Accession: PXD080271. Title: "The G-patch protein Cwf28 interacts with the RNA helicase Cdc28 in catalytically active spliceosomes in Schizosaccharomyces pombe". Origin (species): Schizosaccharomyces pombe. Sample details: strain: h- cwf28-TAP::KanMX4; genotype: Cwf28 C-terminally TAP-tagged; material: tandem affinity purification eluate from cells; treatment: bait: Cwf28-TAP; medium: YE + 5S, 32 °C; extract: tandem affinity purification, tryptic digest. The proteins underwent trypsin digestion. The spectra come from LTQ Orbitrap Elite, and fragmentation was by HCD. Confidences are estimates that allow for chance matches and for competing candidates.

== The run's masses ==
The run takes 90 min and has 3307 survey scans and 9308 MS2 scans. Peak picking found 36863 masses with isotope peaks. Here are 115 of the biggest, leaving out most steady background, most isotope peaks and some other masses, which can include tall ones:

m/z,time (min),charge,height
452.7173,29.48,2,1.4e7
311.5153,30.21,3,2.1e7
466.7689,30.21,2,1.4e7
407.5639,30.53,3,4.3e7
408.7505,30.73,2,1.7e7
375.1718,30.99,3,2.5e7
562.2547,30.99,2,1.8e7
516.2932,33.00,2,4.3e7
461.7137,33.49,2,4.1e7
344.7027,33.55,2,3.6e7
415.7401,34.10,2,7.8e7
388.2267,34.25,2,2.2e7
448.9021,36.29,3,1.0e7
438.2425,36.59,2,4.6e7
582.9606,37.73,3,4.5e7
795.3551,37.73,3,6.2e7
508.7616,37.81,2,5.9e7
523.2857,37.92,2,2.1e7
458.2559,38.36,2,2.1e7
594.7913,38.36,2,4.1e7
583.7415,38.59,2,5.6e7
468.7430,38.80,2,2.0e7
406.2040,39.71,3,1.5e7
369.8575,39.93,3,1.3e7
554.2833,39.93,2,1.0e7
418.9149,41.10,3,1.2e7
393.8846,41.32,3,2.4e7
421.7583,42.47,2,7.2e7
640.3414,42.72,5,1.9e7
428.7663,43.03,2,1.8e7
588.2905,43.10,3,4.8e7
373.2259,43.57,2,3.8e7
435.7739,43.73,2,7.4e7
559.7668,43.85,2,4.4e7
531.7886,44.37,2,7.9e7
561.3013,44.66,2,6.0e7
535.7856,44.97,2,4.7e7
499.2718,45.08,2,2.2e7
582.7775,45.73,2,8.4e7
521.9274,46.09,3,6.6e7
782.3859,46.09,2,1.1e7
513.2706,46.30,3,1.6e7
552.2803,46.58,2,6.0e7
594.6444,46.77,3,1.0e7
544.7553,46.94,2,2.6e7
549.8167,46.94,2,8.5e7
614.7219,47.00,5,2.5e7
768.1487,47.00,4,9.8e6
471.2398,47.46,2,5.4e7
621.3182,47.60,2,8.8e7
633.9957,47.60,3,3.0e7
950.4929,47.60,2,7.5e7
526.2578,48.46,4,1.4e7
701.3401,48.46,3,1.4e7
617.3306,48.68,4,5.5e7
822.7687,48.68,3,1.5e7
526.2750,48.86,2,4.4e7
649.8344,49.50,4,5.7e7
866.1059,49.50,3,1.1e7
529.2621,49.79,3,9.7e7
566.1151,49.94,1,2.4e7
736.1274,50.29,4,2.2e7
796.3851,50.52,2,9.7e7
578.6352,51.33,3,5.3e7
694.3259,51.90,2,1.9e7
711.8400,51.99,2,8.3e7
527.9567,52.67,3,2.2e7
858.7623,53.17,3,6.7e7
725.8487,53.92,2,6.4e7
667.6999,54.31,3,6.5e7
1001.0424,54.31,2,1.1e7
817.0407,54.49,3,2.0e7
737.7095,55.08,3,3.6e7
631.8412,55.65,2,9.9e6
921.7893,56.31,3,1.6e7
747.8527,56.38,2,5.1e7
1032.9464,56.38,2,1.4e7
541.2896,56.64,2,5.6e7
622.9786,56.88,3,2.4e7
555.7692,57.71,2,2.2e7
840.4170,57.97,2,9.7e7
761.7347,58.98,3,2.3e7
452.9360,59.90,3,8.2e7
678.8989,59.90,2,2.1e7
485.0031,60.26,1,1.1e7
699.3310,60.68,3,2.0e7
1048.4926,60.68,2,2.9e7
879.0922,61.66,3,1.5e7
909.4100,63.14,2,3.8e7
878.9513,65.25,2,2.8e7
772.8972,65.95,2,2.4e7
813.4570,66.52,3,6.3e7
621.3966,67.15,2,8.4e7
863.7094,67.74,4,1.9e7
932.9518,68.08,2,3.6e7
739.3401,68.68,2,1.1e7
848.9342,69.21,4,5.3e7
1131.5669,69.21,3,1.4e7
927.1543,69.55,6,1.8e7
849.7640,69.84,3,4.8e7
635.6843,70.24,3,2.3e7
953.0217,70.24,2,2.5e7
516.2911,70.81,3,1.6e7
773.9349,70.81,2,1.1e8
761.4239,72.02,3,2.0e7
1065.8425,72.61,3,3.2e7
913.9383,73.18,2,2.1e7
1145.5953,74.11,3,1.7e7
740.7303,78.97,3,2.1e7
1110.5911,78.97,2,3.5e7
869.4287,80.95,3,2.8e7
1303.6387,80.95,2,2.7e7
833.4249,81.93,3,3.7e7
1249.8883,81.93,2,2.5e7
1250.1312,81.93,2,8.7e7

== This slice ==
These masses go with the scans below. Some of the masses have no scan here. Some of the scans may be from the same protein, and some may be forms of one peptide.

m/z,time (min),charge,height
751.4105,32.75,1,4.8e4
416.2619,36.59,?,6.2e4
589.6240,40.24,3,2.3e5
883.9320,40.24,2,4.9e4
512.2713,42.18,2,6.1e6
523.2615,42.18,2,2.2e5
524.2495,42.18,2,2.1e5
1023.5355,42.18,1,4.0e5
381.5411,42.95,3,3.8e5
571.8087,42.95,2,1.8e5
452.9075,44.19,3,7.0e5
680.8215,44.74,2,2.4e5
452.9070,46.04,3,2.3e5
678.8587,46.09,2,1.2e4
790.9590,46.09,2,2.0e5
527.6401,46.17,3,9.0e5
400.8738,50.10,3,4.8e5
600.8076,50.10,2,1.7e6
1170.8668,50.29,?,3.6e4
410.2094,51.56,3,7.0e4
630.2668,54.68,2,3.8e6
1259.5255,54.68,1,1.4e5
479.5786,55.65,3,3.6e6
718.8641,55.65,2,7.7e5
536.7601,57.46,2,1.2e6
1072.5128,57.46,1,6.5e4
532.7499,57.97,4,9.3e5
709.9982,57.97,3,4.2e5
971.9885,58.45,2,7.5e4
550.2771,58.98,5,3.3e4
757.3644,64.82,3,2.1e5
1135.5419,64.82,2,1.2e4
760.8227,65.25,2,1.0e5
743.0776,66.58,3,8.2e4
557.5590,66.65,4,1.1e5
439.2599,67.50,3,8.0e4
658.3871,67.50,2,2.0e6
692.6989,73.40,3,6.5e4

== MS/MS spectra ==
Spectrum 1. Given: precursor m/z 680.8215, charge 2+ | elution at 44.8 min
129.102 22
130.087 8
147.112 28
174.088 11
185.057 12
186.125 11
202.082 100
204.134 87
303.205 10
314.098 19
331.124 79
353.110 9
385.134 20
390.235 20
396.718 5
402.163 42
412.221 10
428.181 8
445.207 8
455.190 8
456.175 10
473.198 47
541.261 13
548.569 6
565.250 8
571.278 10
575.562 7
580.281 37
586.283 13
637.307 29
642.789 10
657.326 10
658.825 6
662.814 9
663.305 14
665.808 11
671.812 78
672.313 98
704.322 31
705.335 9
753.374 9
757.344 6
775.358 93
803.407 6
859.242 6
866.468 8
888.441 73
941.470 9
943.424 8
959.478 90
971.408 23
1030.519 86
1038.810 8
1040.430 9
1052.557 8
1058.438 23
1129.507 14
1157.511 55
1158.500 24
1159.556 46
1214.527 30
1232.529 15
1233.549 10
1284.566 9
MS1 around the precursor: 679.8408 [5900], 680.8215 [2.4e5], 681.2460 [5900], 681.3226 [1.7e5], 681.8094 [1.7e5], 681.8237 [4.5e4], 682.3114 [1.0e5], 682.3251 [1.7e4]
Sequence: SNEAAIAYESVGK with a sodium ion in place of a proton (+21.982 Da); the site is not settled
Probability: 90%
Labelled peaks: 202.082 (b2+) | 672.313 (prec-NH3++) | 775.358 (y7+) | 959.478 (y9+) | 204.134 (y2+) | 1030.519 (y10+) | 331.124 (b3+) | 671.812 (prec-H2O++) | 888.441 (y8+) | 1157.511 (b11+) | 473.198 (b5+) | 1159.556 (y11+) | 402.163 (b4+) | 580.281 (y11++) | 704.322 (y6+) | 1214.527 (b12+) | 637.307 (y12++) | 147.112 (y1+) | 971.408 (b9+) | 1058.438 (b10+) | 129.102 (y1-H2O+) | 390.235 (y4+) | 385.134 (b4-NH3+) | 314.098 (b3-NH3+) | 1129.507 (a11+) | 586.283 (b6+) | 541.261 (y5+) | 185.057 (b2-NH3+) | 174.088 (a2+) | 186.125 (y2-H2O+) | 456.175 (b5-NH3+) | 303.205 (y3+) | 571.278 (y11-H2O++) | 657.326 (b7+) | 1040.430 (b10-H2O+) | 941.470 (y9-H2O+) | 445.207 (a5+) | 455.190 (b5-H2O+) | 130.087 (y1-NH3+) | 757.344 (y7-H2O+)

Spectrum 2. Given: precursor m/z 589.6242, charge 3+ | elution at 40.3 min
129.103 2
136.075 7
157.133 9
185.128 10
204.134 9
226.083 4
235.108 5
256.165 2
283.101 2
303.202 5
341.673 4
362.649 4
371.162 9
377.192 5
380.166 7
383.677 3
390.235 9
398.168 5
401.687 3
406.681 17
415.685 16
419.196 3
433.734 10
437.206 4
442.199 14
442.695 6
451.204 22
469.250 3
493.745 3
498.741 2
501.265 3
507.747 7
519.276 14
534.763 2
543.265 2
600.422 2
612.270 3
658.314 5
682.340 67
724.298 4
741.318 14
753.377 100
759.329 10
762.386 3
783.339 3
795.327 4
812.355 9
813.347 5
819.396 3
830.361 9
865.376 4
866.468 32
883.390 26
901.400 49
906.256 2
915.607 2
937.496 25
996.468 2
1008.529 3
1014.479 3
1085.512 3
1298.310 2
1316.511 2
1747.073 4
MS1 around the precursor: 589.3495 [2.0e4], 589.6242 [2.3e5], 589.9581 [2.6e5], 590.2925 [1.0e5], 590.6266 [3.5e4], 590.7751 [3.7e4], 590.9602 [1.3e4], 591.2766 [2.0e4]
Relative to scan 1, the neutral mass is about 406.22 Da heavier. The peaks in common include that scan's y2+, y3+ and y4+.
Sequence: ENGKSNEAAIAYESVGK
Probability: 99%
Labelled peaks: 753.377 (y7+) | 682.340 (y6+) | 901.400 (b9+) | 866.468 (y8+) | 883.390 (b9-H2O+) | 937.496 (y9+) | 451.204 (b9++) | 406.681 (b8-H2O++) | 415.685 (b8++) | 519.276 (y5+) | 741.318 (b7-H2O+) | 442.199 (b9-H2O++) | 759.329 (b7+) | 433.734 (y8++) | 185.128 (int(AI)) | 812.355 (b8-H2O+) | 390.235 (y4+) | 371.162 (b7-H2O++) | 830.361 (b8+) | 204.134 (y2+) | 157.133 (int(AI-CO)) | 136.075 (Y immonium) | 507.747 (b10++) | 380.166 (b7++) | 442.695 (b9-NH3++) | 377.192 (y7++) | 303.202 (y3+) | 235.108 (int(AY)) | 226.083 (b2-H2O+) | 341.673 (y6++) | 762.386 (y15++) | 501.265 (y5-H2O+) | 612.270 (b6-H2O+) | 1014.479 (b10+) | 1008.529 (y10+) | 1085.512 (b11+) | 469.250 (y9++) | 543.265 (b11++) | 283.101 (b3-H2O+) | 996.468 (b10-H2O+) | 129.103 (y1-H2O+) | 498.741 (b10-H2O++) | 256.165 (int(AAI))

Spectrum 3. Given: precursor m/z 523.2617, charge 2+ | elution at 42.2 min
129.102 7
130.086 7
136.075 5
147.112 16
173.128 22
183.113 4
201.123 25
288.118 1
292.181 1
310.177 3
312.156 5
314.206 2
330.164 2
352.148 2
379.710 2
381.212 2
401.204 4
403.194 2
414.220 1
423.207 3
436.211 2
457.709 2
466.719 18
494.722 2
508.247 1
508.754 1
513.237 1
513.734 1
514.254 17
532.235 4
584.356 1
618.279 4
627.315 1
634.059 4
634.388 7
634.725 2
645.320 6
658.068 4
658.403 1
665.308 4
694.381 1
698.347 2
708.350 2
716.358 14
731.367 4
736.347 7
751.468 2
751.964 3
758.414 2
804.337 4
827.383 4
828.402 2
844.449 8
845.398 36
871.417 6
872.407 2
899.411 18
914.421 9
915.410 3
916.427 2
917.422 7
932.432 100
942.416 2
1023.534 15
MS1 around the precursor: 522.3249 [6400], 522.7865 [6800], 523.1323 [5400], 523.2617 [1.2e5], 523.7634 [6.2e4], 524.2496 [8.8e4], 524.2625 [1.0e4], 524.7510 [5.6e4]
Sequence: ISEAIEAYK and a sodium ion in place of a proton (+21.982 Da), position not fixed by the fragments
Probability: 90%
Labelled peaks: 932.432 (y8+) | 845.398 (y7+) | 201.123 (b2+) | 173.128 (a2+) | 466.719 (y8++) | 899.411 (b8+) | 514.254 (prec-H2O++) | 147.112 (y1+) | 716.358 (y6+) | 914.421 (y8-H2O+) | 129.102 (y1-H2O+) | 130.086 (y1-NH3+) | 736.347 (b7+) | 645.320 (y5+) | 871.417 (a8+) | 136.075 (Y immonium) | 312.156 (b3-H2O+) | 665.308 (b6+) | 183.113 (b2-H2O+) | 827.383 (y7-H2O+) | 532.235 (y4+) | 401.204 (b4+) | 915.410 (y8-NH3+) | 423.207 (y7++) | 310.177 (y2+) | 381.212 (y3+) | 698.347 (y6-H2O+) | 330.164 (b3+) | 457.709 (y8-H2O++) | 708.350 (a7+) | 288.118 (int(SEA)) | 627.315 (y5-H2O+)

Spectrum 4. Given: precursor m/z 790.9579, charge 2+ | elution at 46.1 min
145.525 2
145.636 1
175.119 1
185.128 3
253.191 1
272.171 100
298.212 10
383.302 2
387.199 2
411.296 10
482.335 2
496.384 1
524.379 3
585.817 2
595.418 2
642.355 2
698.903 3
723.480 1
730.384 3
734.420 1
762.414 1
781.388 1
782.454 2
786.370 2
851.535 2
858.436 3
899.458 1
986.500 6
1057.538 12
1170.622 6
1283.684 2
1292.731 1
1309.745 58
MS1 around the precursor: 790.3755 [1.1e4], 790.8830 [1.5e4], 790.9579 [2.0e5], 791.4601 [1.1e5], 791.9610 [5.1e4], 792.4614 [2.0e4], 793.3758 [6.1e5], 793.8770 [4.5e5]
Sequence: LALLIAQQSQKDPR
Probability: 99%
Labelled peaks: 272.171 (y2+) | 1309.745 (b12+) | 1057.538 (y9+) | 411.296 (b4+) | 298.212 (b3+) | 1170.622 (y10+) | 986.500 (y8+) | 524.379 (b5+) | 730.384 (y6+) | 858.436 (y7+) | 698.903 (y12++) | 185.128 (b2+) | 642.355 (y11++) | 387.199 (y3+) | 585.817 (y10++) | 383.302 (a4+) | 595.418 (b6+) | 851.535 (b8+) | 496.384 (a5+) | 175.119 (y1+) | 723.480 (b7+) | 1292.731 (b12-NH3+) | 734.420 (y13++)

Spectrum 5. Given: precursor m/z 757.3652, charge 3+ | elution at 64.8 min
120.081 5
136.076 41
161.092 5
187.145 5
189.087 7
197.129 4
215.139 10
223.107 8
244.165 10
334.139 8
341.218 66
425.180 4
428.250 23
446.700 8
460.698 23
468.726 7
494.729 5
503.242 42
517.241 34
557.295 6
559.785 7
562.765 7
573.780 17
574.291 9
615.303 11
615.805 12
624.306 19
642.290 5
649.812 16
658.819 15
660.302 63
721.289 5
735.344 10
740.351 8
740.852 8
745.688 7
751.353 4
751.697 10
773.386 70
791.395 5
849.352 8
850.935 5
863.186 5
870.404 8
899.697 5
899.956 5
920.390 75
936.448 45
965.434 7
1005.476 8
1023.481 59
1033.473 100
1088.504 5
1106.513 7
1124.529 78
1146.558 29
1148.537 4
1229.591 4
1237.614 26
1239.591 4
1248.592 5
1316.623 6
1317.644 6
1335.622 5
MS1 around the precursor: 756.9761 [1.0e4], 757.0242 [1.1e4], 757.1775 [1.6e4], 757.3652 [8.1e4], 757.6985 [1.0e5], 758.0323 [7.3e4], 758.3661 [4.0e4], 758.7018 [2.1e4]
Sequence: YGDTHFQAIITSYLCESPPK
Probability: 99%
Labelled peaks: 1033.473 (b9+) | 1124.529 (y10+) | 920.390 (b8+) | 773.386 (y7+) | 341.218 (y3+) | 660.302 (y6+) | 1023.481 (y9+) | 936.448 (y8+) | 503.242 (y9-H2O++) | 136.076 (Y immonium) | 517.241 (b9++) | 1146.558 (b10+) | 1237.614 (y11+) | 428.250 (y4+) | 460.698 (b8++) | 624.306 (b11++) | 573.780 (b10++) | 658.819 (b12-H2O++) | 615.805 (b11-H2O++ iso1) | 615.303 (b11-H2O++) | 215.139 (int(IT)) | 244.165 (y2+) | 740.852 (b13-H2O++ iso1) | 740.351 (b13-H2O++) | 849.352 (b7+) | 1005.476 (y9-H2O+) | 1106.513 (y10-H2O+) | 189.087 (int(TS)) | 468.726 (y8++) | 562.765 (y10++) | 965.434 (b17++) | 557.295 (y5+) | 1316.623 (b12-H2O+) | 721.289 (b6+) | 161.092 (int(TS-CO)) | 642.290 (y6-H2O+) | 120.081 (F immonium) | 187.145 (int(IT-CO)) | 197.129 (int(IT-H2O)) | 1229.591 (b11-H2O+) | 425.180 (b7++)

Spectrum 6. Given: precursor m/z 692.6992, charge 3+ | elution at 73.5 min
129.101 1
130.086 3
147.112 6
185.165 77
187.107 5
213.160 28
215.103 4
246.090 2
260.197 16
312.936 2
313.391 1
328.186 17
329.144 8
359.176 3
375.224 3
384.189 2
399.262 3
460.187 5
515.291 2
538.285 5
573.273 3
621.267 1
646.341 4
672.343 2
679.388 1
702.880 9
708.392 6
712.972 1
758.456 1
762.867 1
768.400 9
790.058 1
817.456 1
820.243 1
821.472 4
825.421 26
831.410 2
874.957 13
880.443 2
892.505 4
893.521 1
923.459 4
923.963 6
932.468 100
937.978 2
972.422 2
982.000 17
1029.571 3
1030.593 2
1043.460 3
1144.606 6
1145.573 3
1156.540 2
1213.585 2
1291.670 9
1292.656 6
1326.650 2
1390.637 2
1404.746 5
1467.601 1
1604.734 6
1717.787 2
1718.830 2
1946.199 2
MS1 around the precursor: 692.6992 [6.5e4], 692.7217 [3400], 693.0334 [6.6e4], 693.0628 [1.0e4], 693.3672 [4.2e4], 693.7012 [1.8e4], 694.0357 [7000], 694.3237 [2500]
Sequence: LVDVNMLFDHALGLYDLK
Probability: 99%
Labelled peaks: 932.468 (y16++) | 185.165 (a2+) | 213.160 (b2+) | 825.421 (y14++) | 328.186 (b3+) | 982.000 (y17++) | 260.197 (y2+) | 874.957 (y15++) | 768.400 (y13++) | 1291.670 (y11+) | 702.880 (y12++) | 329.144 (int(DVN)) | 923.963 (y16-NH3++) | 708.392 (y6+) | 147.112 (y1+) | 1144.606 (y10+) | 1404.746 (y12+) | 460.187 (int(DVNM)) | 538.285 (y4+) | 187.107 (int(VD-CO)) | 646.341 (y11++) | 821.472 (y7+) | 923.459 (y16-H2O++) | 215.103 (int(VD)) | 892.505 (y8+) | 375.224 (y3+) | 1029.571 (y9+) | 130.086 (y1-NH3+) | 359.176 (int(NML)) | 672.343 (b6+) | 246.090 (int(NM)) | 515.291 (y9++) | 129.101 (y1-H2O+)

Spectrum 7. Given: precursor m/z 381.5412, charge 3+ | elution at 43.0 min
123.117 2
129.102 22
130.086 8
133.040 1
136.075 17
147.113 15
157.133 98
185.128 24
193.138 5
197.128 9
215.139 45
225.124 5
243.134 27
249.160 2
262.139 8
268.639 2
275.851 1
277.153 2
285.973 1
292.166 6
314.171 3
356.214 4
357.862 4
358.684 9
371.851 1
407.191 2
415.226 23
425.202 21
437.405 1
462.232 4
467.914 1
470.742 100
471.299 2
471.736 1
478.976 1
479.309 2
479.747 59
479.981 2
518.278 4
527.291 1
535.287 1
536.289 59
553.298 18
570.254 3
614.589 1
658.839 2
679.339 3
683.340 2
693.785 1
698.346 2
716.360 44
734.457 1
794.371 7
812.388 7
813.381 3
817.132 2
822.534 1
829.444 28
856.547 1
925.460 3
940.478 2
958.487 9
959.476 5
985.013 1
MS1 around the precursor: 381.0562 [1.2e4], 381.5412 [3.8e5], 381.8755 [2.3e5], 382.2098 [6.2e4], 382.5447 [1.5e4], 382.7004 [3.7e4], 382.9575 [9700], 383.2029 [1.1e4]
Sequence: ALELYKYDK
Probability: 99%
Labelled peaks: 470.742 (y7-H2O++) | 157.133 (a2+) | 536.289 (y8++) | 479.747 (y7++) | 215.139 (int(LE-CO)) | 716.360 (y5+) | 829.444 (y6+) | 243.134 (int(LE)) | 185.128 (b2+) | 415.226 (y6++) | 129.102 (y1-H2O+) | 425.202 (y3+) | 553.298 (y4+) | 136.075 (Y immonium) | 147.113 (y1+) | 358.684 (y5++) | 958.487 (y7+) | 262.139 (y2+) | 130.086 (y1-NH3+) | 292.166 (int(YK)) | 225.124 (int(LE-H2O)) | 357.862 (y8+++) | 570.254 (int(YKYD)) | 314.171 (b3+) | 407.191 (y3-H2O+) | 698.346 (y5-H2O+) | 277.153 (y4++) | 940.478 (y7-H2O+) | 268.639 (y4-NH3++) | 535.287 (y4-H2O+)

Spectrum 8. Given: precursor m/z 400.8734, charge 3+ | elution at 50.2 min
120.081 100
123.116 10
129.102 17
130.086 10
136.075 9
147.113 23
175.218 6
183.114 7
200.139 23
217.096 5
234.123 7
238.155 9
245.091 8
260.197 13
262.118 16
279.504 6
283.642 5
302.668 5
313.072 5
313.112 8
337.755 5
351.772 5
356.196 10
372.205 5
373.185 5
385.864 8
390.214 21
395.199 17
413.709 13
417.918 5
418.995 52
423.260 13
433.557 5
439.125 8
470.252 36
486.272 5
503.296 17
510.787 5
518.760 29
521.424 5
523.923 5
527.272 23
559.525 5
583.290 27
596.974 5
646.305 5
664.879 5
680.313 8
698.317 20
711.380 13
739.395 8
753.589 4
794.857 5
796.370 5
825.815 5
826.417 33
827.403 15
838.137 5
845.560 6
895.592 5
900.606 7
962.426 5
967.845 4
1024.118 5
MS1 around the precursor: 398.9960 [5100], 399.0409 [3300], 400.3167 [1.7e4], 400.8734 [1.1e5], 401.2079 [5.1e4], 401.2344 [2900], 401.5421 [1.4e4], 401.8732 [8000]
Sequence: KFNIDC[Carbamidomethyl]YLK
Probability: 99%
Labelled peaks: 120.081 (F immonium) | 583.290 (y4+) | 147.113 (y1+) | 390.214 (b3+) | 698.317 (y5+) | 395.199 (prec-NH3+++) | 503.296 (b4+) | 129.102 (y1-H2O+) | 262.118 (int(FN)) | 260.197 (y2+) | 423.260 (y3+) | 130.086 (y1-NH3+) | 136.075 (Y immonium) | 439.125 (int(DC[Carbamidomethyl]Y)) | 234.123 (int(FN-CO)) | 486.272 (b4-NH3+) | 373.185 (b3-NH3+) | 372.205 (b3-H2O+)

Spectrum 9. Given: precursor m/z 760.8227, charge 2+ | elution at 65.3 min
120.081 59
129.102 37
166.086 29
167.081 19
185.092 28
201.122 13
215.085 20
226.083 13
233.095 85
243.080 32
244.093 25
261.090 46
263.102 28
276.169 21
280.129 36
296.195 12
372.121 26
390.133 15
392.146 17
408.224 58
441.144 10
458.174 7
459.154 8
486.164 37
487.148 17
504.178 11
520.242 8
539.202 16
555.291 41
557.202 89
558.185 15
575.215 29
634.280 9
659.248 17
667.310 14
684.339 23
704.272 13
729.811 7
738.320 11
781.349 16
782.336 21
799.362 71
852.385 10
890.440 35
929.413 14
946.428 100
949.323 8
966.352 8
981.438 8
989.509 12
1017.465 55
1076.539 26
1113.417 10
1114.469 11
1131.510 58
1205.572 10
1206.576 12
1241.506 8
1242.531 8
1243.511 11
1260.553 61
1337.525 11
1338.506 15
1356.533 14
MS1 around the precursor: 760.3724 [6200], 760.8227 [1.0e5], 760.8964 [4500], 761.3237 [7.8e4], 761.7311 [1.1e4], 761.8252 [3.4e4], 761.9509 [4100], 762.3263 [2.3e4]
Sequence: EMENAFDEFKNF
Probability: 99%
Labelled peaks: 946.428 (y7+) | 557.202 (b5-H2O+) | 233.095 (a2+) | 799.362 (y6+) | 1260.553 (y10+) | 120.081 (F immonium) | 408.224 (y3+) | 1131.510 (y9+) | 1017.465 (y8+) | 261.090 (b2+) | 555.291 (y4+) | 486.164 (b4-H2O+) | 280.129 (y2+) | 243.080 (b2-H2O+) | 166.086 (y1+) | 575.215 (b5+) | 263.102 (y2-NH3+) | 372.121 (b3-H2O+) | 244.093 (int(EN)) | 684.339 (y5+) | 276.169 (int(FK)) | 782.336 (y6-NH3+) | 487.148 (b4-NH3+) | 392.146 (int(FDE)) | 781.349 (y6-H2O+) | 390.133 (b3+) | 558.185 (b5-NH3+) | 667.310 (y5-NH3+) | 704.272 (b6-H2O+) | 226.083 (int(EN-H2O)) | 504.178 (b4+) | 1113.417 (b9+) | 966.352 (b8+) | 520.242 (int(DEFK)) | 1241.506 (b10+) | 1242.531 (y10-H2O+) | 949.323 (b8-NH3+)

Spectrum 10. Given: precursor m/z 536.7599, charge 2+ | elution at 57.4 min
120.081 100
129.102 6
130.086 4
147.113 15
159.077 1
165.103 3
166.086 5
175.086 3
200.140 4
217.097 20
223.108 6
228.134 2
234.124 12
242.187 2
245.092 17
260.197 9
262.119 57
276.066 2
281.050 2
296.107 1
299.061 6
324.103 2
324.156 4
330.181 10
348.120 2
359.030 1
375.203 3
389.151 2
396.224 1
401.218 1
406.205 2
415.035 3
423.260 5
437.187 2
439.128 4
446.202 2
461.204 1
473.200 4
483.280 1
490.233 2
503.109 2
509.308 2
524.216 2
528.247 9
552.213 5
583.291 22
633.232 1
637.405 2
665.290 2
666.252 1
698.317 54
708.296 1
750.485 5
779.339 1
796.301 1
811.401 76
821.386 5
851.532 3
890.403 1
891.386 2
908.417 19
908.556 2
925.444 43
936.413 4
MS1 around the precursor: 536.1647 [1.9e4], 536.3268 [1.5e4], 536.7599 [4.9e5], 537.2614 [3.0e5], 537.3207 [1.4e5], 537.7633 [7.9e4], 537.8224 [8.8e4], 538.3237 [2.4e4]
Compared with scan 8, this peptide measures about 128.09 Da lighter. Shared peaks include that scan's y1+, y2+, y3+, y4+ and y5+. Shifted by that mass: scan 8's b3+ to 262.119 (b2+ here), b4+ to 375.203 (b3+ here).
Sequence: FNIDC[Carbamidomethyl]YLK
Probability: 99%
Labelled peaks: 120.081 (F immonium) | 811.401 (y6+) | 262.119 (b2+) | 698.317 (y5+) | 925.444 (y7+) | 583.291 (y4+) | 908.417 (y7-NH3+) | 245.092 (b2-NH3+) | 147.113 (y1+) | 234.124 (a2+) | 528.247 (prec-NH3++) | 260.197 (y2+) | 129.102 (y1-H2O+) | 423.260 (y3+) | 552.213 (int(IDC[Carbamidomethyl]Y)) | 439.128 (int(DC[Carbamidomethyl]Y)) | 130.086 (y1-NH3+) | 473.200 (b4-NH3+) | 200.140 (int(NI-CO)) | 375.203 (b3+) | 389.151 (int(IDC[Carbamidomethyl])) | 276.066 (int(DC[Carbamidomethyl])) | 406.205 (y6++) | 324.103 (int(C[Carbamidomethyl]Y)) | 490.233 (b4+) | 437.187 (int(C[Carbamidomethyl]YL)) | 242.187 (y2-H2O+) | 228.134 (int(NI)) | 796.301 (b6-NH3+) | 296.107 (int(C[Carbamidomethyl]Y-CO)) | 633.232 (b5-NH3+)

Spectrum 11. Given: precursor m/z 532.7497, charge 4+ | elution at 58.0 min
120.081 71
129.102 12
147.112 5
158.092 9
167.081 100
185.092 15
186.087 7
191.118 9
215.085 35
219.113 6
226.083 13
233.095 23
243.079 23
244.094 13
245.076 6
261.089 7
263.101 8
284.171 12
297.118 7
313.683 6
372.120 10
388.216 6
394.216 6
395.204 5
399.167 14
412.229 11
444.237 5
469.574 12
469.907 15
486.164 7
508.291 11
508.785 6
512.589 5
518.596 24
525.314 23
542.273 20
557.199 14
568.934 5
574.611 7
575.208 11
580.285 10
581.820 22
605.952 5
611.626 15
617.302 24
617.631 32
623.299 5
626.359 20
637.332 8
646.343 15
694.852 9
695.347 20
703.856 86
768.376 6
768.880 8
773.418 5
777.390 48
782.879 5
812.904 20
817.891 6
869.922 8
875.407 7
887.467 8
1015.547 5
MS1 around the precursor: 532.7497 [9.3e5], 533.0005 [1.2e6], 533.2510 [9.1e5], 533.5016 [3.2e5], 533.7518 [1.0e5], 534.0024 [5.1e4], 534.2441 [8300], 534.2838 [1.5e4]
Against scan 9, the neutral mass is about 607.34 Da heavier. Shared peaks include that scan's b2+ and b5+. Shifted by that mass: that scan's y1+ to 773.418 (y6+ here), y2+ to 887.467 (y7+ here).
Sequence: EMENAFDEFKNFTIQHK
Probability: 99%
Labelled peaks: 703.856 (y11++) | 120.081 (F immonium) | 777.390 (y12++) | 518.596 (y12+++) | 233.095 (a2+) | 243.079 (b2-H2O+) | 525.314 (y4+) | 581.820 (y9++) | 695.347 (y11-NH3++) | 812.904 (y13++) | 542.273 (y13+++) | 626.359 (y5+) | 469.907 (y11+++ iso1) | 646.343 (y10++) | 557.199 (b5-H2O+) | 244.094 (int(EN)) | 226.083 (int(EN-H2O)) | 469.574 (y11+++) | 129.102 (y1-H2O+) | 284.171 (y2+) | 412.229 (y3+) | 575.208 (b5+) | 508.291 (y8++) | 580.285 (y14+++) | 372.120 (b3-H2O+) | 158.092 (int(NA-CO)) | 191.118 (int(AF-CO)) | 694.852 (y11-H2O++) | 768.880 (y12-NH3++) | 637.332 (y10-H2O++) | 869.922 (y14++) | 887.467 (y7+) | 263.101 (int(FD)) | 486.164 (b4-H2O+) | 186.087 (int(NA)) | 261.089 (b2+) | 768.376 (y12-H2O++) | 219.113 (int(AF)) | 313.683 (y5++) | 394.216 (y3-H2O+) | 388.216 (y9+++) | 245.076 (int(DE)) | 623.299 (y15+++) | 773.418 (y6+) | 147.112 (y1+) | 444.237 (y7++) | 395.204 (y3-NH3+)

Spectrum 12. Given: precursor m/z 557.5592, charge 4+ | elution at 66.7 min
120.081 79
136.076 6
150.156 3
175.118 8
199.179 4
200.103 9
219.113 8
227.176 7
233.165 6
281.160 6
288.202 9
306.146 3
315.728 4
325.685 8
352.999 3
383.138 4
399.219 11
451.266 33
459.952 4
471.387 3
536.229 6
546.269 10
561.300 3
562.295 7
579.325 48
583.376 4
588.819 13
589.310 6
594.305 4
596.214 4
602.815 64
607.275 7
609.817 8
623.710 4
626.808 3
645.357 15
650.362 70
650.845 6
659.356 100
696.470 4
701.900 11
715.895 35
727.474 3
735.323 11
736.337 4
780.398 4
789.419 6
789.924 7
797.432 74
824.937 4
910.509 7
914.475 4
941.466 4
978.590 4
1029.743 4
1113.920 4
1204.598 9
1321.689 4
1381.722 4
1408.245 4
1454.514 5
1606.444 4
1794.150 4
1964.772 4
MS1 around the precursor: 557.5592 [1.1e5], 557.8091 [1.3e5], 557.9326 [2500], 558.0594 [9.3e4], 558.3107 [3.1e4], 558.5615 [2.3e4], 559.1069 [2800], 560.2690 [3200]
Sequence: YDKEAQKEVLIIFAQYLR
Probability: 99%
Labelled peaks: 659.356 (b11++) | 120.081 (F immonium) | 797.432 (y6+) | 650.362 (y5+) | 602.815 (b10++) | 579.325 (y4+) | 715.895 (b12++) | 451.266 (y3+) | 399.219 (y6++) | 735.323 (b6+) | 546.269 (b9++) | 200.103 (int(AQ)) | 288.202 (y2+) | 1204.598 (b10+) | 175.118 (y1+) | 219.113 (int(FA)) | 325.685 (y5++) | 910.509 (y7+) | 789.924 (b13++ iso1) | 562.295 (y4-NH3+) | 227.176 (int(LI)) | 607.275 (b5+) | 136.076 (Y immonium) | 650.845 (b11-NH3++) | 536.229 (b4+) | 789.419 (b13++) | 824.937 (b14++) | 780.398 (y6-NH3+) | 594.305 (b10-NH3++) | 199.179 (int(LI-CO))

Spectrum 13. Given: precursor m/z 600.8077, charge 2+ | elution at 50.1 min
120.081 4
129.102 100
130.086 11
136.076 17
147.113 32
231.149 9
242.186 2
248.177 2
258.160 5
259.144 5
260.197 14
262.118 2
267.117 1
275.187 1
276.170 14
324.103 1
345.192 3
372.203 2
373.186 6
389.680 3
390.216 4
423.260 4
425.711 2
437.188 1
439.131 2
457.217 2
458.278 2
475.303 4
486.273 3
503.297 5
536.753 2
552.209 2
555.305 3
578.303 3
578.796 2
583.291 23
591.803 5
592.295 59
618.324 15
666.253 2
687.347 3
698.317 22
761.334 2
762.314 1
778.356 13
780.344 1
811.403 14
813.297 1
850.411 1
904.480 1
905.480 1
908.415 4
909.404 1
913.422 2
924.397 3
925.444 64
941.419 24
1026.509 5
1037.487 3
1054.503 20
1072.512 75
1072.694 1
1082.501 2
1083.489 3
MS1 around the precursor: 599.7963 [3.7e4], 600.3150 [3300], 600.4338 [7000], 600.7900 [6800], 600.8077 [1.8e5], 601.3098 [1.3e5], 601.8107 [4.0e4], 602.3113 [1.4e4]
Same neutral mass as scan 8, in a different charge state and at about the same time. The peaks in common include scan 8's b3+, b4+, y1+, y2+, y3+, y4+ and y5+.
Sequence: KFNIDC[Carbamidomethyl]YLK
Probability: 99%
Labelled peaks: 129.102 (y1-H2O+) | 1072.512 (y8+) | 925.444 (y7+) | 592.295 (prec-NH3++) | 147.113 (y1+) | 941.419 (b7+) | 583.291 (y4+) | 698.317 (y5+) | 1054.503 (b8+) | 136.076 (Y immonium) | 618.324 (b5+) | 811.403 (y6+) | 260.197 (y2+) | 276.170 (b2+) | 778.356 (b6+) | 130.086 (y1-NH3+) | 373.186 (b3-NH3+) | 591.803 (prec-H2O++) | 258.160 (b2-H2O+) | 503.297 (b4+) | 259.144 (b2-NH3+) | 1026.509 (a8+) | 390.216 (b3+) | 475.303 (a4+) | 423.260 (y3+) | 908.415 (y7-NH3+) | 120.081 (F immonium) | 486.273 (b4-NH3+) | 389.680 (b6++) | 924.397 (b7-NH3+) | 913.422 (a7+) | 262.118 (int(FN)) | 242.186 (y2-H2O+) | 552.209 (int(IDC[Carbamidomethyl]Y)) | 248.177 (a2+) | 372.203 (b3-H2O+) | 439.131 (int(DC[Carbamidomethyl]Y)) | 761.334 (b6-NH3+) | 324.103 (int(C[Carbamidomethyl]Y)) | 437.188 (int(C[Carbamidomethyl]YL))

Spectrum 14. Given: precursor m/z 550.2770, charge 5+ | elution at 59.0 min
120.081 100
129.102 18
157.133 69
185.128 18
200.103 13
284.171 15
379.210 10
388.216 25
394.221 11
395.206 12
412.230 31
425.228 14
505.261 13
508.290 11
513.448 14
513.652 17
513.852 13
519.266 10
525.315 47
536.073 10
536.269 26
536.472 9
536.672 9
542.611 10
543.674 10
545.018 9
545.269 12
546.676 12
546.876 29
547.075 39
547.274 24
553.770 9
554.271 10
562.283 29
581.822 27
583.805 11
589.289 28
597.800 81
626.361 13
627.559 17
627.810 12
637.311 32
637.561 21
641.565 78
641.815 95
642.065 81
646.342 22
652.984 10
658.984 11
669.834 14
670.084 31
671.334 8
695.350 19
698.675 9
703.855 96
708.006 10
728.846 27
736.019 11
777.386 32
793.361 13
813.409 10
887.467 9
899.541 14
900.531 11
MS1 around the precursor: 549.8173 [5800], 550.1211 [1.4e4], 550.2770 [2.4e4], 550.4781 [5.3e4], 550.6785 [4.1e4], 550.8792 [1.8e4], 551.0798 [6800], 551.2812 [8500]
Compared with scan 11, the neutral mass is about 619.38 Da heavier. Shared peaks include scan 11's y5+, y7+, y8++, y9++, y9+++, y10++, y11++ and y12++.
Sequence: ALGHLKEMENAFDEFKNFTIQHK
Probability: 99%
Labelled peaks: 120.081 (F immonium) | 703.855 (y11++) | 597.800 (b11++) | 157.133 (a2+) | 525.315 (y4+) | 547.075 (prec-NH3^5 iso1) | 777.386 (y12++) | 412.230 (y3+) | 562.283 (b10++) | 546.876 (prec-NH3^5) | 589.289 (b11-NH3++) | 581.822 (y9++) | 728.846 (b13++) | 388.216 (y9+++) | 547.274 (prec-NH3^5 iso2) | 646.342 (y10++) | 129.102 (y1-H2O+) | 185.128 (b2+) | 284.171 (y2+) | 505.261 (b9++) | 626.361 (y5+) | 793.361 (b14++) | 395.206 (y3-NH3+) | 546.676 (prec-H2O^5) | 508.290 (y8++) | 394.221 (y3-H2O+) | 658.984 (b17+++) | 536.073 (y22^5) | 708.006 (b18+++) | 554.271 (b10-NH3++ iso1) | 379.210 (b4+) | 553.770 (b10-NH3++) | 887.467 (y7+) | 671.334 (b12++)

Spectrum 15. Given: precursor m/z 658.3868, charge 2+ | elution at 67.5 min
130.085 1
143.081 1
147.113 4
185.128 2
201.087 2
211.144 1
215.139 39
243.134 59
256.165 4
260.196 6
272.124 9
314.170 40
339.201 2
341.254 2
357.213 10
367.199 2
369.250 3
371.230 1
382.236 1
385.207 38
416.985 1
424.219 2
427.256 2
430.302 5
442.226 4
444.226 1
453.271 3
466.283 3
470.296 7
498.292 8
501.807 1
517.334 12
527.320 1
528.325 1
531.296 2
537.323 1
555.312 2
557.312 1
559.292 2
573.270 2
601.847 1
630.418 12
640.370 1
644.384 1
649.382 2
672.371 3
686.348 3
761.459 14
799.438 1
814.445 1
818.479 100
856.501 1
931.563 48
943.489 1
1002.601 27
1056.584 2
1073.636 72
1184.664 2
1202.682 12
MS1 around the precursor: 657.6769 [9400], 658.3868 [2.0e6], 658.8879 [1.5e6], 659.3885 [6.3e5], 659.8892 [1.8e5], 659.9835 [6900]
Sequence: IEAALGMISGLIK
Probability: 99%
Labelled peaks: 818.479 (y8+) | 1073.636 (y11+) | 243.134 (b2+) | 931.563 (y9+) | 314.170 (b3+) | 215.139 (a2+) | 385.207 (b4+) | 1002.601 (y10+) | 761.459 (y7+) | 1202.682 (y12+) | 517.334 (y5+) | 630.418 (y6+) | 357.213 (a4+) | 272.124 (int(EAA)) | 498.292 (b5+) | 470.296 (a5+) | 260.196 (y2+) | 430.302 (y4+) | 256.165 (int(AAL)) | 147.113 (y1+) | 466.283 (y9++) | 686.348 (b7+) | 367.199 (b4-H2O+) | 555.312 (b6+) | 649.382 (prec-H2O++) | 1184.664 (y12-H2O+) | 185.128 (int(AL)) | 201.087 (int(EA)) | 1056.584 (b11+) | 143.081 (int(AA)) | 130.085 (y1-NH3+) | 943.489 (b10+) | 371.230 (int(ISGL)) | 537.323 (y11++) | 527.320 (a6+) | 601.847 (y12++) | 501.807 (y10++) | 799.438 (b8+)

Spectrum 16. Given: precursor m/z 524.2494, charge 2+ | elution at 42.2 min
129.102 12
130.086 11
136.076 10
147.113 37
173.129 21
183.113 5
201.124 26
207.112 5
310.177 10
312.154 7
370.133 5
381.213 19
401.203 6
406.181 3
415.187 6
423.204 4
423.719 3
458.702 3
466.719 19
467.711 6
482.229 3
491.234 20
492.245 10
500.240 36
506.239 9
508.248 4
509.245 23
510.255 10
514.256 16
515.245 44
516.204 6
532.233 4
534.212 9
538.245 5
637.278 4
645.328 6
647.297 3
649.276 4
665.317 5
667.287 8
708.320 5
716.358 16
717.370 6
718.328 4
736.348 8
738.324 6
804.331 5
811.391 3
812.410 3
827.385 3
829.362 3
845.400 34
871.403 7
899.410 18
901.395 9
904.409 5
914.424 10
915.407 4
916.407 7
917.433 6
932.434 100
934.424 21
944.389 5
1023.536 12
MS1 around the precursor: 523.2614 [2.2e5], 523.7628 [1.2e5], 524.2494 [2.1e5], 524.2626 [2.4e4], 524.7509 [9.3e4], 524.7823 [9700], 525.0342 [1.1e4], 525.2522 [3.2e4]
Against scan 3, the neutral mass is about 1.98 Da heavier. The peaks in common include that scan's b2+, b4+, y1+, y2+ and y3+. Shifted by that mass: that scan's b6+ to 667.287, b7+ to 738.324, b8+ to 901.395, y4+ to 534.212, y5+ to 647.297.
Sequence: ISEAIEAYK + an aluminium ion in place of three protons (+23.958 Da) (site open)
Probability: 90%
Labelled peaks: 515.245 (prec-H2O++) | 147.113 (y1+) | 201.124 (b2+) | 173.129 (a2+) | 381.213 (y3+) | 129.102 (y1-H2O+) | 130.086 (y1-NH3+) | 310.177 (y2+) | 136.076 (Y immonium) | 901.395 (b8+) | 534.212 (y4+) | 667.287 (b6+) | 312.154 (b3-H2O+) | 916.407 (y8-H2O+) | 415.187 (y7-H2O++) | 738.324 (b7+) | 467.711 (y8++) | 401.203 (b4+) | 516.204 (y4-H2O+) | 183.113 (b2-H2O+) | 718.328 (y6+) | 649.276 (b6-H2O+) | 829.362 (y7-H2O+) | 458.702 (y8-H2O++) | 647.297 (y5+)

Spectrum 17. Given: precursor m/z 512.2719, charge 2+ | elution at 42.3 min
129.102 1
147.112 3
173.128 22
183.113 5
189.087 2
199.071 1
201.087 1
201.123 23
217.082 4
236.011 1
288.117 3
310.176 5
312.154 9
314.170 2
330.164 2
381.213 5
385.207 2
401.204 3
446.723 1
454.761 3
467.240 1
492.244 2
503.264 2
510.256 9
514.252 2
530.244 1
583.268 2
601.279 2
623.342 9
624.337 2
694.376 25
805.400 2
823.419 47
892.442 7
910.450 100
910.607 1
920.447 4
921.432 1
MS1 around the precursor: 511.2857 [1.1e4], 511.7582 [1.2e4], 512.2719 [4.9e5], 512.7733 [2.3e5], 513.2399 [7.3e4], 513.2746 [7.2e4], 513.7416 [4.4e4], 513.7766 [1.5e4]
Relative to scan 3, the neutral mass is about 21.98 Da lighter. Shared peaks include scan 3's b2+, b3+, b4+, y1+, y2+ and y3+. Shifted by that mass: scan 3's y4+ to 510.256, y5+ to 623.342, y6+ to 694.376, y7+ to 823.419, y8+ to 910.450.
Sequence: ISEAIEAYK
Probability: 99%
Labelled peaks: 910.450 (y8+) | 823.419 (y7+) | 694.376 (y6+) | 201.123 (b2+) | 173.128 (a2+) | 623.342 (y5+) | 510.256 (y4+) | 312.154 (b3-H2O+) | 892.442 (y8-H2O+) | 381.213 (y3+) | 183.113 (b2-H2O+) | 310.176 (y2+) | 217.082 (int(SE)) | 401.204 (b4+) | 147.112 (y1+) | 288.117 (int(SEA)) | 805.400 (y7-H2O+) | 330.164 (b3+) | 314.170 (int(EAI)) | 503.264 (prec-H2O++) | 385.207 (int(AIEA)) | 492.244 (y4-H2O+) | 189.087 (int(SE-CO)) | 199.071 (int(SE-H2O)) | 446.723 (y8-H2O++) | 129.102 (y1-H2O+) | 201.087 (int(EA))

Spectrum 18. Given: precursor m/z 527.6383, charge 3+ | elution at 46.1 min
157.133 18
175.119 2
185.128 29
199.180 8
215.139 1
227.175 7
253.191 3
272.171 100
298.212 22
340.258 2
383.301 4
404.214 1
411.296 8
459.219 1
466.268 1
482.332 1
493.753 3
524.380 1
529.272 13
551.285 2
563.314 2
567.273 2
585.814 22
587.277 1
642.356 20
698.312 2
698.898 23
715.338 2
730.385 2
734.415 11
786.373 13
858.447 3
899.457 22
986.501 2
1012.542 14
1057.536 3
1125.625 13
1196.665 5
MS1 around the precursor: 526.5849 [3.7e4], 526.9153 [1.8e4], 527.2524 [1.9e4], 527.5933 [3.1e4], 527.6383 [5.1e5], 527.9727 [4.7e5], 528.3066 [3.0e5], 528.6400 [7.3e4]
The same neutral mass as scan 4, in a different charge state and at about the same time. The peaks in common include that scan's y6+, y7+, y8+, y9+, y10++, y11++, y12++ and y13++.
Sequence: LALLIAQQSQKDPR
Probability: 90%
Labelled peaks: 272.171 (y2+) | 185.128 (b2+) | 698.898 (y12++) | 298.212 (b3+) | 585.814 (y10++) | 642.356 (y11++) | 157.133 (a2+) | 529.272 (y9++) | 734.415 (y13++) | 411.296 (b4+) | 199.180 (int(LL-CO)) | 227.175 (int(LL)) | 383.301 (a4+) | 1057.536 (y9+) | 493.753 (y8++) | 858.447 (y7+) | 175.119 (y1+) | 340.258 (int(LLI)) | 730.385 (y6+) | 986.501 (y8+) | 459.219 (int(SQKD)) | 524.380 (b5+) | 466.268 (y12+++)

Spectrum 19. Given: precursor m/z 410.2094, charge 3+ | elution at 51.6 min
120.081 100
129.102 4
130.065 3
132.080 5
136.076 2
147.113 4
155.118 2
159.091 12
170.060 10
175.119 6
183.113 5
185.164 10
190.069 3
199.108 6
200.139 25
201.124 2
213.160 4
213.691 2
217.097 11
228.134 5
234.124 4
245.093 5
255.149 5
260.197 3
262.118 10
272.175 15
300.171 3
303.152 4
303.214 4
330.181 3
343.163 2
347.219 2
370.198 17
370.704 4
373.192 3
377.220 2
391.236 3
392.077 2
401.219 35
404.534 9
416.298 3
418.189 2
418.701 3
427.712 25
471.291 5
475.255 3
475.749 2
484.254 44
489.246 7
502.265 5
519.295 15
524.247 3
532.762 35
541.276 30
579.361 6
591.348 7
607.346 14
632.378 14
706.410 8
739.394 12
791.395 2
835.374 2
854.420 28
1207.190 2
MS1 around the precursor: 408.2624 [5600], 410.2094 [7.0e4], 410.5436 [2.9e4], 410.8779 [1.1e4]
Relative to scan 10, this peptide measures about 156.10 Da heavier. Recurring here: that scan's b2+. Moved by the same mass: scan 10's y1+ to 303.214 (y2+ here), y2+ to 416.298 (y3+ here), y3+ to 579.361 (y4+ here), y4+ to 739.394 (y5+ here), y5+ to 854.420 (y6+ here).
Sequence: FNIDC[Carbamidomethyl]YLKR
Probability: 99%
Labelled peaks: 120.081 (F immonium) | 484.254 (y7++) | 532.762 (y8-NH3++) | 541.276 (y8++) | 854.420 (y6+) | 427.712 (y6++) | 200.139 (y3-NH3++) | 370.198 (y5++) | 739.394 (y5+) | 262.118 (b2+) | 404.534 (prec-NH3+++) | 175.119 (y1+) | 579.361 (y4+) | 245.093 (b2-NH3+) | 228.134 (int(NI)) | 234.124 (a2+) | 303.214 (y2+) | 416.298 (y3+) | 343.163 (int(NID)) | 136.076 (Y immonium)

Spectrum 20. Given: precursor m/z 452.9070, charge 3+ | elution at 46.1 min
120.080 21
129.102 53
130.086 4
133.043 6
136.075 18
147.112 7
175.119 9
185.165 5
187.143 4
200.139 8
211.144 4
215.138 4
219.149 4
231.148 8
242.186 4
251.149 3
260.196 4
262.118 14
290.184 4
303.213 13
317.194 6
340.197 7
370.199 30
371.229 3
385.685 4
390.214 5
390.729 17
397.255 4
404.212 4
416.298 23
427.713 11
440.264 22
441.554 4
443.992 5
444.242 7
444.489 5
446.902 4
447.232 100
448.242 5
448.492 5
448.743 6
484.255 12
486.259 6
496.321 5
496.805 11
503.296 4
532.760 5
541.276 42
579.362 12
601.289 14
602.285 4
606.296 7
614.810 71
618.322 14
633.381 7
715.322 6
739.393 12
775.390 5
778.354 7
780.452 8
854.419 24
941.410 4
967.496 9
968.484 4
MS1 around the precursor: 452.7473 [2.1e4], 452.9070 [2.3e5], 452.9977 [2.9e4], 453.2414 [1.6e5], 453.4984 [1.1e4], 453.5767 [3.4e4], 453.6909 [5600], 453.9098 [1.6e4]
Against scan 19, this peptide measures about 128.09 Da heavier. The peaks in common include scan 19's y3+, y4+, y5+, y5++, y6+, y6++, y7++ and y8++. Shifted by that mass: that scan's b2+ to 390.214 (b3+ here).
Sequence: KFNIDC[Carbamidomethyl]YLKR
Probability: 99%
Labelled peaks: 447.232 (prec-NH3+++) | 614.810 (y9++) | 541.276 (y8++) | 370.199 (y5++) | 854.419 (y6+) | 416.298 (y3+) | 120.080 (F immonium) | 136.075 (Y immonium) | 618.322 (b5+) | 262.118 (int(FN)) | 303.213 (y2+) | 739.393 (y5+) | 484.255 (y7++) | 579.362 (y4+) | 427.713 (y6++) | 967.496 (y7+) | 175.119 (y1+) | 200.139 (y3-NH3++) | 778.354 (b6+) | 606.296 (y9-NH3++) | 133.043 (C(cam) immonium) | 390.214 (b3+) | 532.760 (y8-NH3++) | 290.184 (y4++) | 242.186 (int(LK)) | 446.902 (prec-H2O+++) | 503.296 (b4+) | 941.410 (b7+)

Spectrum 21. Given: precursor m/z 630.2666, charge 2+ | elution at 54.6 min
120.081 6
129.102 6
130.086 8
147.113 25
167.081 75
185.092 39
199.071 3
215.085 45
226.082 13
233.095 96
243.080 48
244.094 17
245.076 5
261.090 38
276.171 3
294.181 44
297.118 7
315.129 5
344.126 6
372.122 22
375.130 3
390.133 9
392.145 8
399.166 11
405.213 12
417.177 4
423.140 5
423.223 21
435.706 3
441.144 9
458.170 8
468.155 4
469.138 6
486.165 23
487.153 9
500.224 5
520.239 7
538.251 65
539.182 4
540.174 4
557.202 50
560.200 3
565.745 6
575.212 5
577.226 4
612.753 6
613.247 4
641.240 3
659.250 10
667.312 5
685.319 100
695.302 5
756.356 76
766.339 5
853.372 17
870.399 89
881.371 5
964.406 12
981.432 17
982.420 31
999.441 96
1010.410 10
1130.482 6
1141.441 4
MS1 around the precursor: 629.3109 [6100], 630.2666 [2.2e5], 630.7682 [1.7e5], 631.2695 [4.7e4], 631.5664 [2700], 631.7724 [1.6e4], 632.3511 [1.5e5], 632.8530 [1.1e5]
Against scan 9, the neutral mass is about 261.11 Da lighter. Shared peaks include that scan's b2+, b3+ and b5+. Moved by the same mass: scan 9's y3+ to 147.113 (y1+ here), y4+ to 294.181 (y2+ here), y5+ to 423.223 (y3+ here), y6+ to 538.251 (y4+ here), y7+ to 685.319 (y5+ here).
Sequence: EMENAFDEFK
Probability: 99%
Labelled peaks: 685.319 (y5+) | 999.441 (y8+) | 233.095 (a2+) | 870.399 (y7+) | 756.356 (y6+) | 538.251 (y4+) | 557.202 (b5-H2O+) | 243.080 (b2-H2O+) | 294.181 (y2+) | 261.090 (b2+) | 982.420 (y8-NH3+) | 147.113 (y1+) | 486.165 (b4-H2O+) | 372.122 (b3-H2O+) | 423.223 (y3+) | 244.094 (int(EN)) | 853.372 (y7-NH3+) | 981.432 (y8-H2O+) | 226.082 (int(EN-H2O)) | 405.213 (y3-H2O+) | 390.133 (b3+) | 487.153 (b4-NH3+) | 392.145 (int(FDE)) | 130.086 (y1-NH3+) | 297.118 (int(ENA-H2O)) | 520.239 (y4-H2O+) | 129.102 (y1-H2O+) | 1130.482 (y9+) | 565.745 (y9++) | 120.081 (F immonium) | 315.129 (int(ENA)) | 575.212 (b5+) | 500.224 (y8++) | 245.076 (int(DE)) | 667.312 (y5-H2O+) | 276.171 (y2-H2O+) | 435.706 (y7++) | 375.130 (int(MEN))

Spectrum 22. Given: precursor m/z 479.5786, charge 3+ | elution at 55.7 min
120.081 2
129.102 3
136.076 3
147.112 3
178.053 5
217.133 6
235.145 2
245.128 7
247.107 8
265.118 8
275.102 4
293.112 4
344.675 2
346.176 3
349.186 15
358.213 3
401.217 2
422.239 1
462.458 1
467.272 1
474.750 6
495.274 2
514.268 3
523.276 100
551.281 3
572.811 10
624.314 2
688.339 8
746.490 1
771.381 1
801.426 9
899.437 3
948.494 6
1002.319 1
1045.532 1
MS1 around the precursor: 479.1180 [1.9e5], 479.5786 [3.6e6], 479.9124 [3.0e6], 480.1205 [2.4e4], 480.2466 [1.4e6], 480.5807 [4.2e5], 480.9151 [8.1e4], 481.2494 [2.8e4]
Sequence: EYVPFLHEFQK
Probability: 99%
Labelled peaks: 523.276 (y8++) | 349.186 (y8+++) | 572.811 (y9++) | 801.426 (y6+) | 688.339 (y5+) | 265.118 (a2+) | 245.128 (int(PF)) | 217.133 (int(PF-CO)) | 474.750 (y7++) | 948.494 (y7+) | 275.102 (b2-H2O+) | 293.112 (b2+) | 147.112 (y1+) | 551.281 (y4+) | 514.268 (y8-H2O++) | 136.076 (Y immonium) | 129.102 (y1-H2O+) | 358.213 (int(PFL)) | 344.675 (y5++) | 624.314 (int(PFLHE)) | 401.217 (y6++) | 495.274 (int(PFLH)) | 120.081 (F immonium) | 771.381 (int(PFLHEF)) | 422.239 (y3+) | 1045.532 (y8+)

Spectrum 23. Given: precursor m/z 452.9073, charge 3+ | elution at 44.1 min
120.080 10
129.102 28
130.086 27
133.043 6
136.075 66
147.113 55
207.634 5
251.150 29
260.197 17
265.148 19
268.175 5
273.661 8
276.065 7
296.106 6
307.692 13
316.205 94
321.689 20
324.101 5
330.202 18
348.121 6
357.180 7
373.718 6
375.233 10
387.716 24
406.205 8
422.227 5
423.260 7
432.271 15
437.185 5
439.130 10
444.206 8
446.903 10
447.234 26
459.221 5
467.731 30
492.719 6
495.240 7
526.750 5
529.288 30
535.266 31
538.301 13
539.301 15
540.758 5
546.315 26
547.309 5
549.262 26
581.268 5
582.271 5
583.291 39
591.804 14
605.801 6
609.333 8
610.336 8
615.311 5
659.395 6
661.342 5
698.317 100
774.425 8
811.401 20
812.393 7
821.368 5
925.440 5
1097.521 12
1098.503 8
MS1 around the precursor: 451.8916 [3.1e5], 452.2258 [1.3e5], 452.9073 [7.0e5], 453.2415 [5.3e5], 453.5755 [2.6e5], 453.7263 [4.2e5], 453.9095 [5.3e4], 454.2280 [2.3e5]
Compared with scan 13, this peptide measures about 156.10 Da heavier. Recurring here: scan 13's y1+, y2+, y3+, y4+, y5+, y6+ and y7+. Shifted by that mass, divided by the ion's charge: that scan's b2+ to 432.271 (b3+ here), b3+ to 546.315 (b4+ here), b4+ to 659.395 (b5+ here), b5+ to 774.425 (b6+ here), b6++ to 467.731 (b7++ here).
Sequence: RKFNIDC[Carbamidomethyl]YLK
Probability: 99%
Labelled peaks: 698.317 (y5+) | 136.075 (Y immonium) | 147.113 (y1+) | 583.291 (y4+) | 467.731 (b7++) | 529.288 (b4-NH3+) | 129.102 (y1-H2O+) | 130.086 (y1-NH3+) | 549.262 (b8++) | 546.315 (b4+) | 447.234 (prec-NH3+++) | 387.716 (b6++) | 811.401 (y6+) | 321.689 (b5-NH3++) | 265.148 (b4-NH3++) | 330.202 (b5++) | 260.197 (y2+) | 432.271 (b3+) | 591.804 (y9-H2O++) | 1097.521 (b8+) | 446.903 (prec-H2O+++) | 120.080 (F immonium) | 439.130 (int(DC[Carbamidomethyl]Y)) | 273.661 (b4++) | 774.425 (b6+) | 406.205 (y6++) | 276.065 (int(DC[Carbamidomethyl])) | 423.260 (y3+) | 605.801 (b9++) | 659.395 (b5+) | 296.106 (int(C[Carbamidomethyl]Y-CO)) | 133.043 (C(cam) immonium) | 324.101 (int(C[Carbamidomethyl]Y)) | 207.634 (b3-H2O++) | 459.221 (b7-NH3++) | 925.440 (y7+) | 268.175 (b2-NH3+) | 437.185 (int(C[Carbamidomethyl]YL))

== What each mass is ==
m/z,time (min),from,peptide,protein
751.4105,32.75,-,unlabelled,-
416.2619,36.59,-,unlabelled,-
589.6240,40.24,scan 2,ENGKSNEAAIAYESVGK,elp1
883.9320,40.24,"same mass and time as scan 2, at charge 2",ENGKSNEAAIAYESVGK,elp1
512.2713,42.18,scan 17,ISEAIEAYK,elp1
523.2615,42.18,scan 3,"ISEAIEAYK, carrying a sodium ion in place of a proton (+21.982 Da) at an undetermined site",elp1
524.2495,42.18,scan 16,ISEAIEAYK with an aluminium ion in place of three protons (+23.958 Da); the site is not settled,elp1
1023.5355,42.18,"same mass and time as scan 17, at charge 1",ISEAIEAYK,elp1
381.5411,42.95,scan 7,ALELYKYDK,elp1
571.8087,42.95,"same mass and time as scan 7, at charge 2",ALELYKYDK,elp1
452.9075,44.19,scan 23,RKFNIDC[Carbamidomethyl]YLK,elp1
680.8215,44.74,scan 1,"SNEAAIAYESVGK plus a sodium ion in place of a proton (+21.982 Da), site not determined",elp1
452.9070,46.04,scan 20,KFNIDC[Carbamidomethyl]YLKR,elp1
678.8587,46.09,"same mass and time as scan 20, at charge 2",KFNIDC[Carbamidomethyl]YLKR,elp1
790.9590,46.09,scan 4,LALLIAQQSQKDPR,elp1
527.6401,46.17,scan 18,LALLIAQQSQKDPR,elp1
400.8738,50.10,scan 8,KFNIDC[Carbamidomethyl]YLK,elp1
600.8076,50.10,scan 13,KFNIDC[Carbamidomethyl]YLK,elp1
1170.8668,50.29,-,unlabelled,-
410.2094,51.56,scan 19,FNIDC[Carbamidomethyl]YLKR,elp1
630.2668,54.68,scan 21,EMENAFDEFK,elp1
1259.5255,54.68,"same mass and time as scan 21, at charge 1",EMENAFDEFK,elp1
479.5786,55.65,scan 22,EYVPFLHEFQK,elp1
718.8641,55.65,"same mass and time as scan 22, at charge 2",EYVPFLHEFQK,elp1
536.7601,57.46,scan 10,FNIDC[Carbamidomethyl]YLK,elp1
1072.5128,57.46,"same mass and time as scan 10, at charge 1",FNIDC[Carbamidomethyl]YLK,elp1
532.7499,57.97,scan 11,EMENAFDEFKNFTIQHK,elp1
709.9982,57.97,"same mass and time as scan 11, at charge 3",EMENAFDEFKNFTIQHK,elp1
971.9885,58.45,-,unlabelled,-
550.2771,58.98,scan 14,ALGHLKEMENAFDEFKNFTIQHK,elp1
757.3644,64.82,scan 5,YGDTHFQAIITSYLCESPPK,elp1
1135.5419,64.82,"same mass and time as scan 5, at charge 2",YGDTHFQAIITSYLCESPPK,elp1
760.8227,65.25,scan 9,EMENAFDEFKNF,elp1
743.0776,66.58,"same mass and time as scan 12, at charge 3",YDKEAQKEVLIIFAQYLR,elp1
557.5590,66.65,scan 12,YDKEAQKEVLIIFAQYLR,elp1
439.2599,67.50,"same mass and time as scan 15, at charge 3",IEAALGMISGLIK,elp1
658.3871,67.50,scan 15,IEAALGMISGLIK,elp1
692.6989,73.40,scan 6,LVDVNMLFDHALGLYDLK,elp1

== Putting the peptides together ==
- Scans 1, 2, 3, 4, 5, 6, 7, 8, 9, 10, 11, 12, 13, 14, 15, 16, 17, 18, 19, 20, 21, 22 and 23: 19 peptides of Elongator complex protein 1 (elp1, O59704). These scans cover residues 781-813, 829-871, 877-887, 891-913 and 918-967 of its 1253 residues.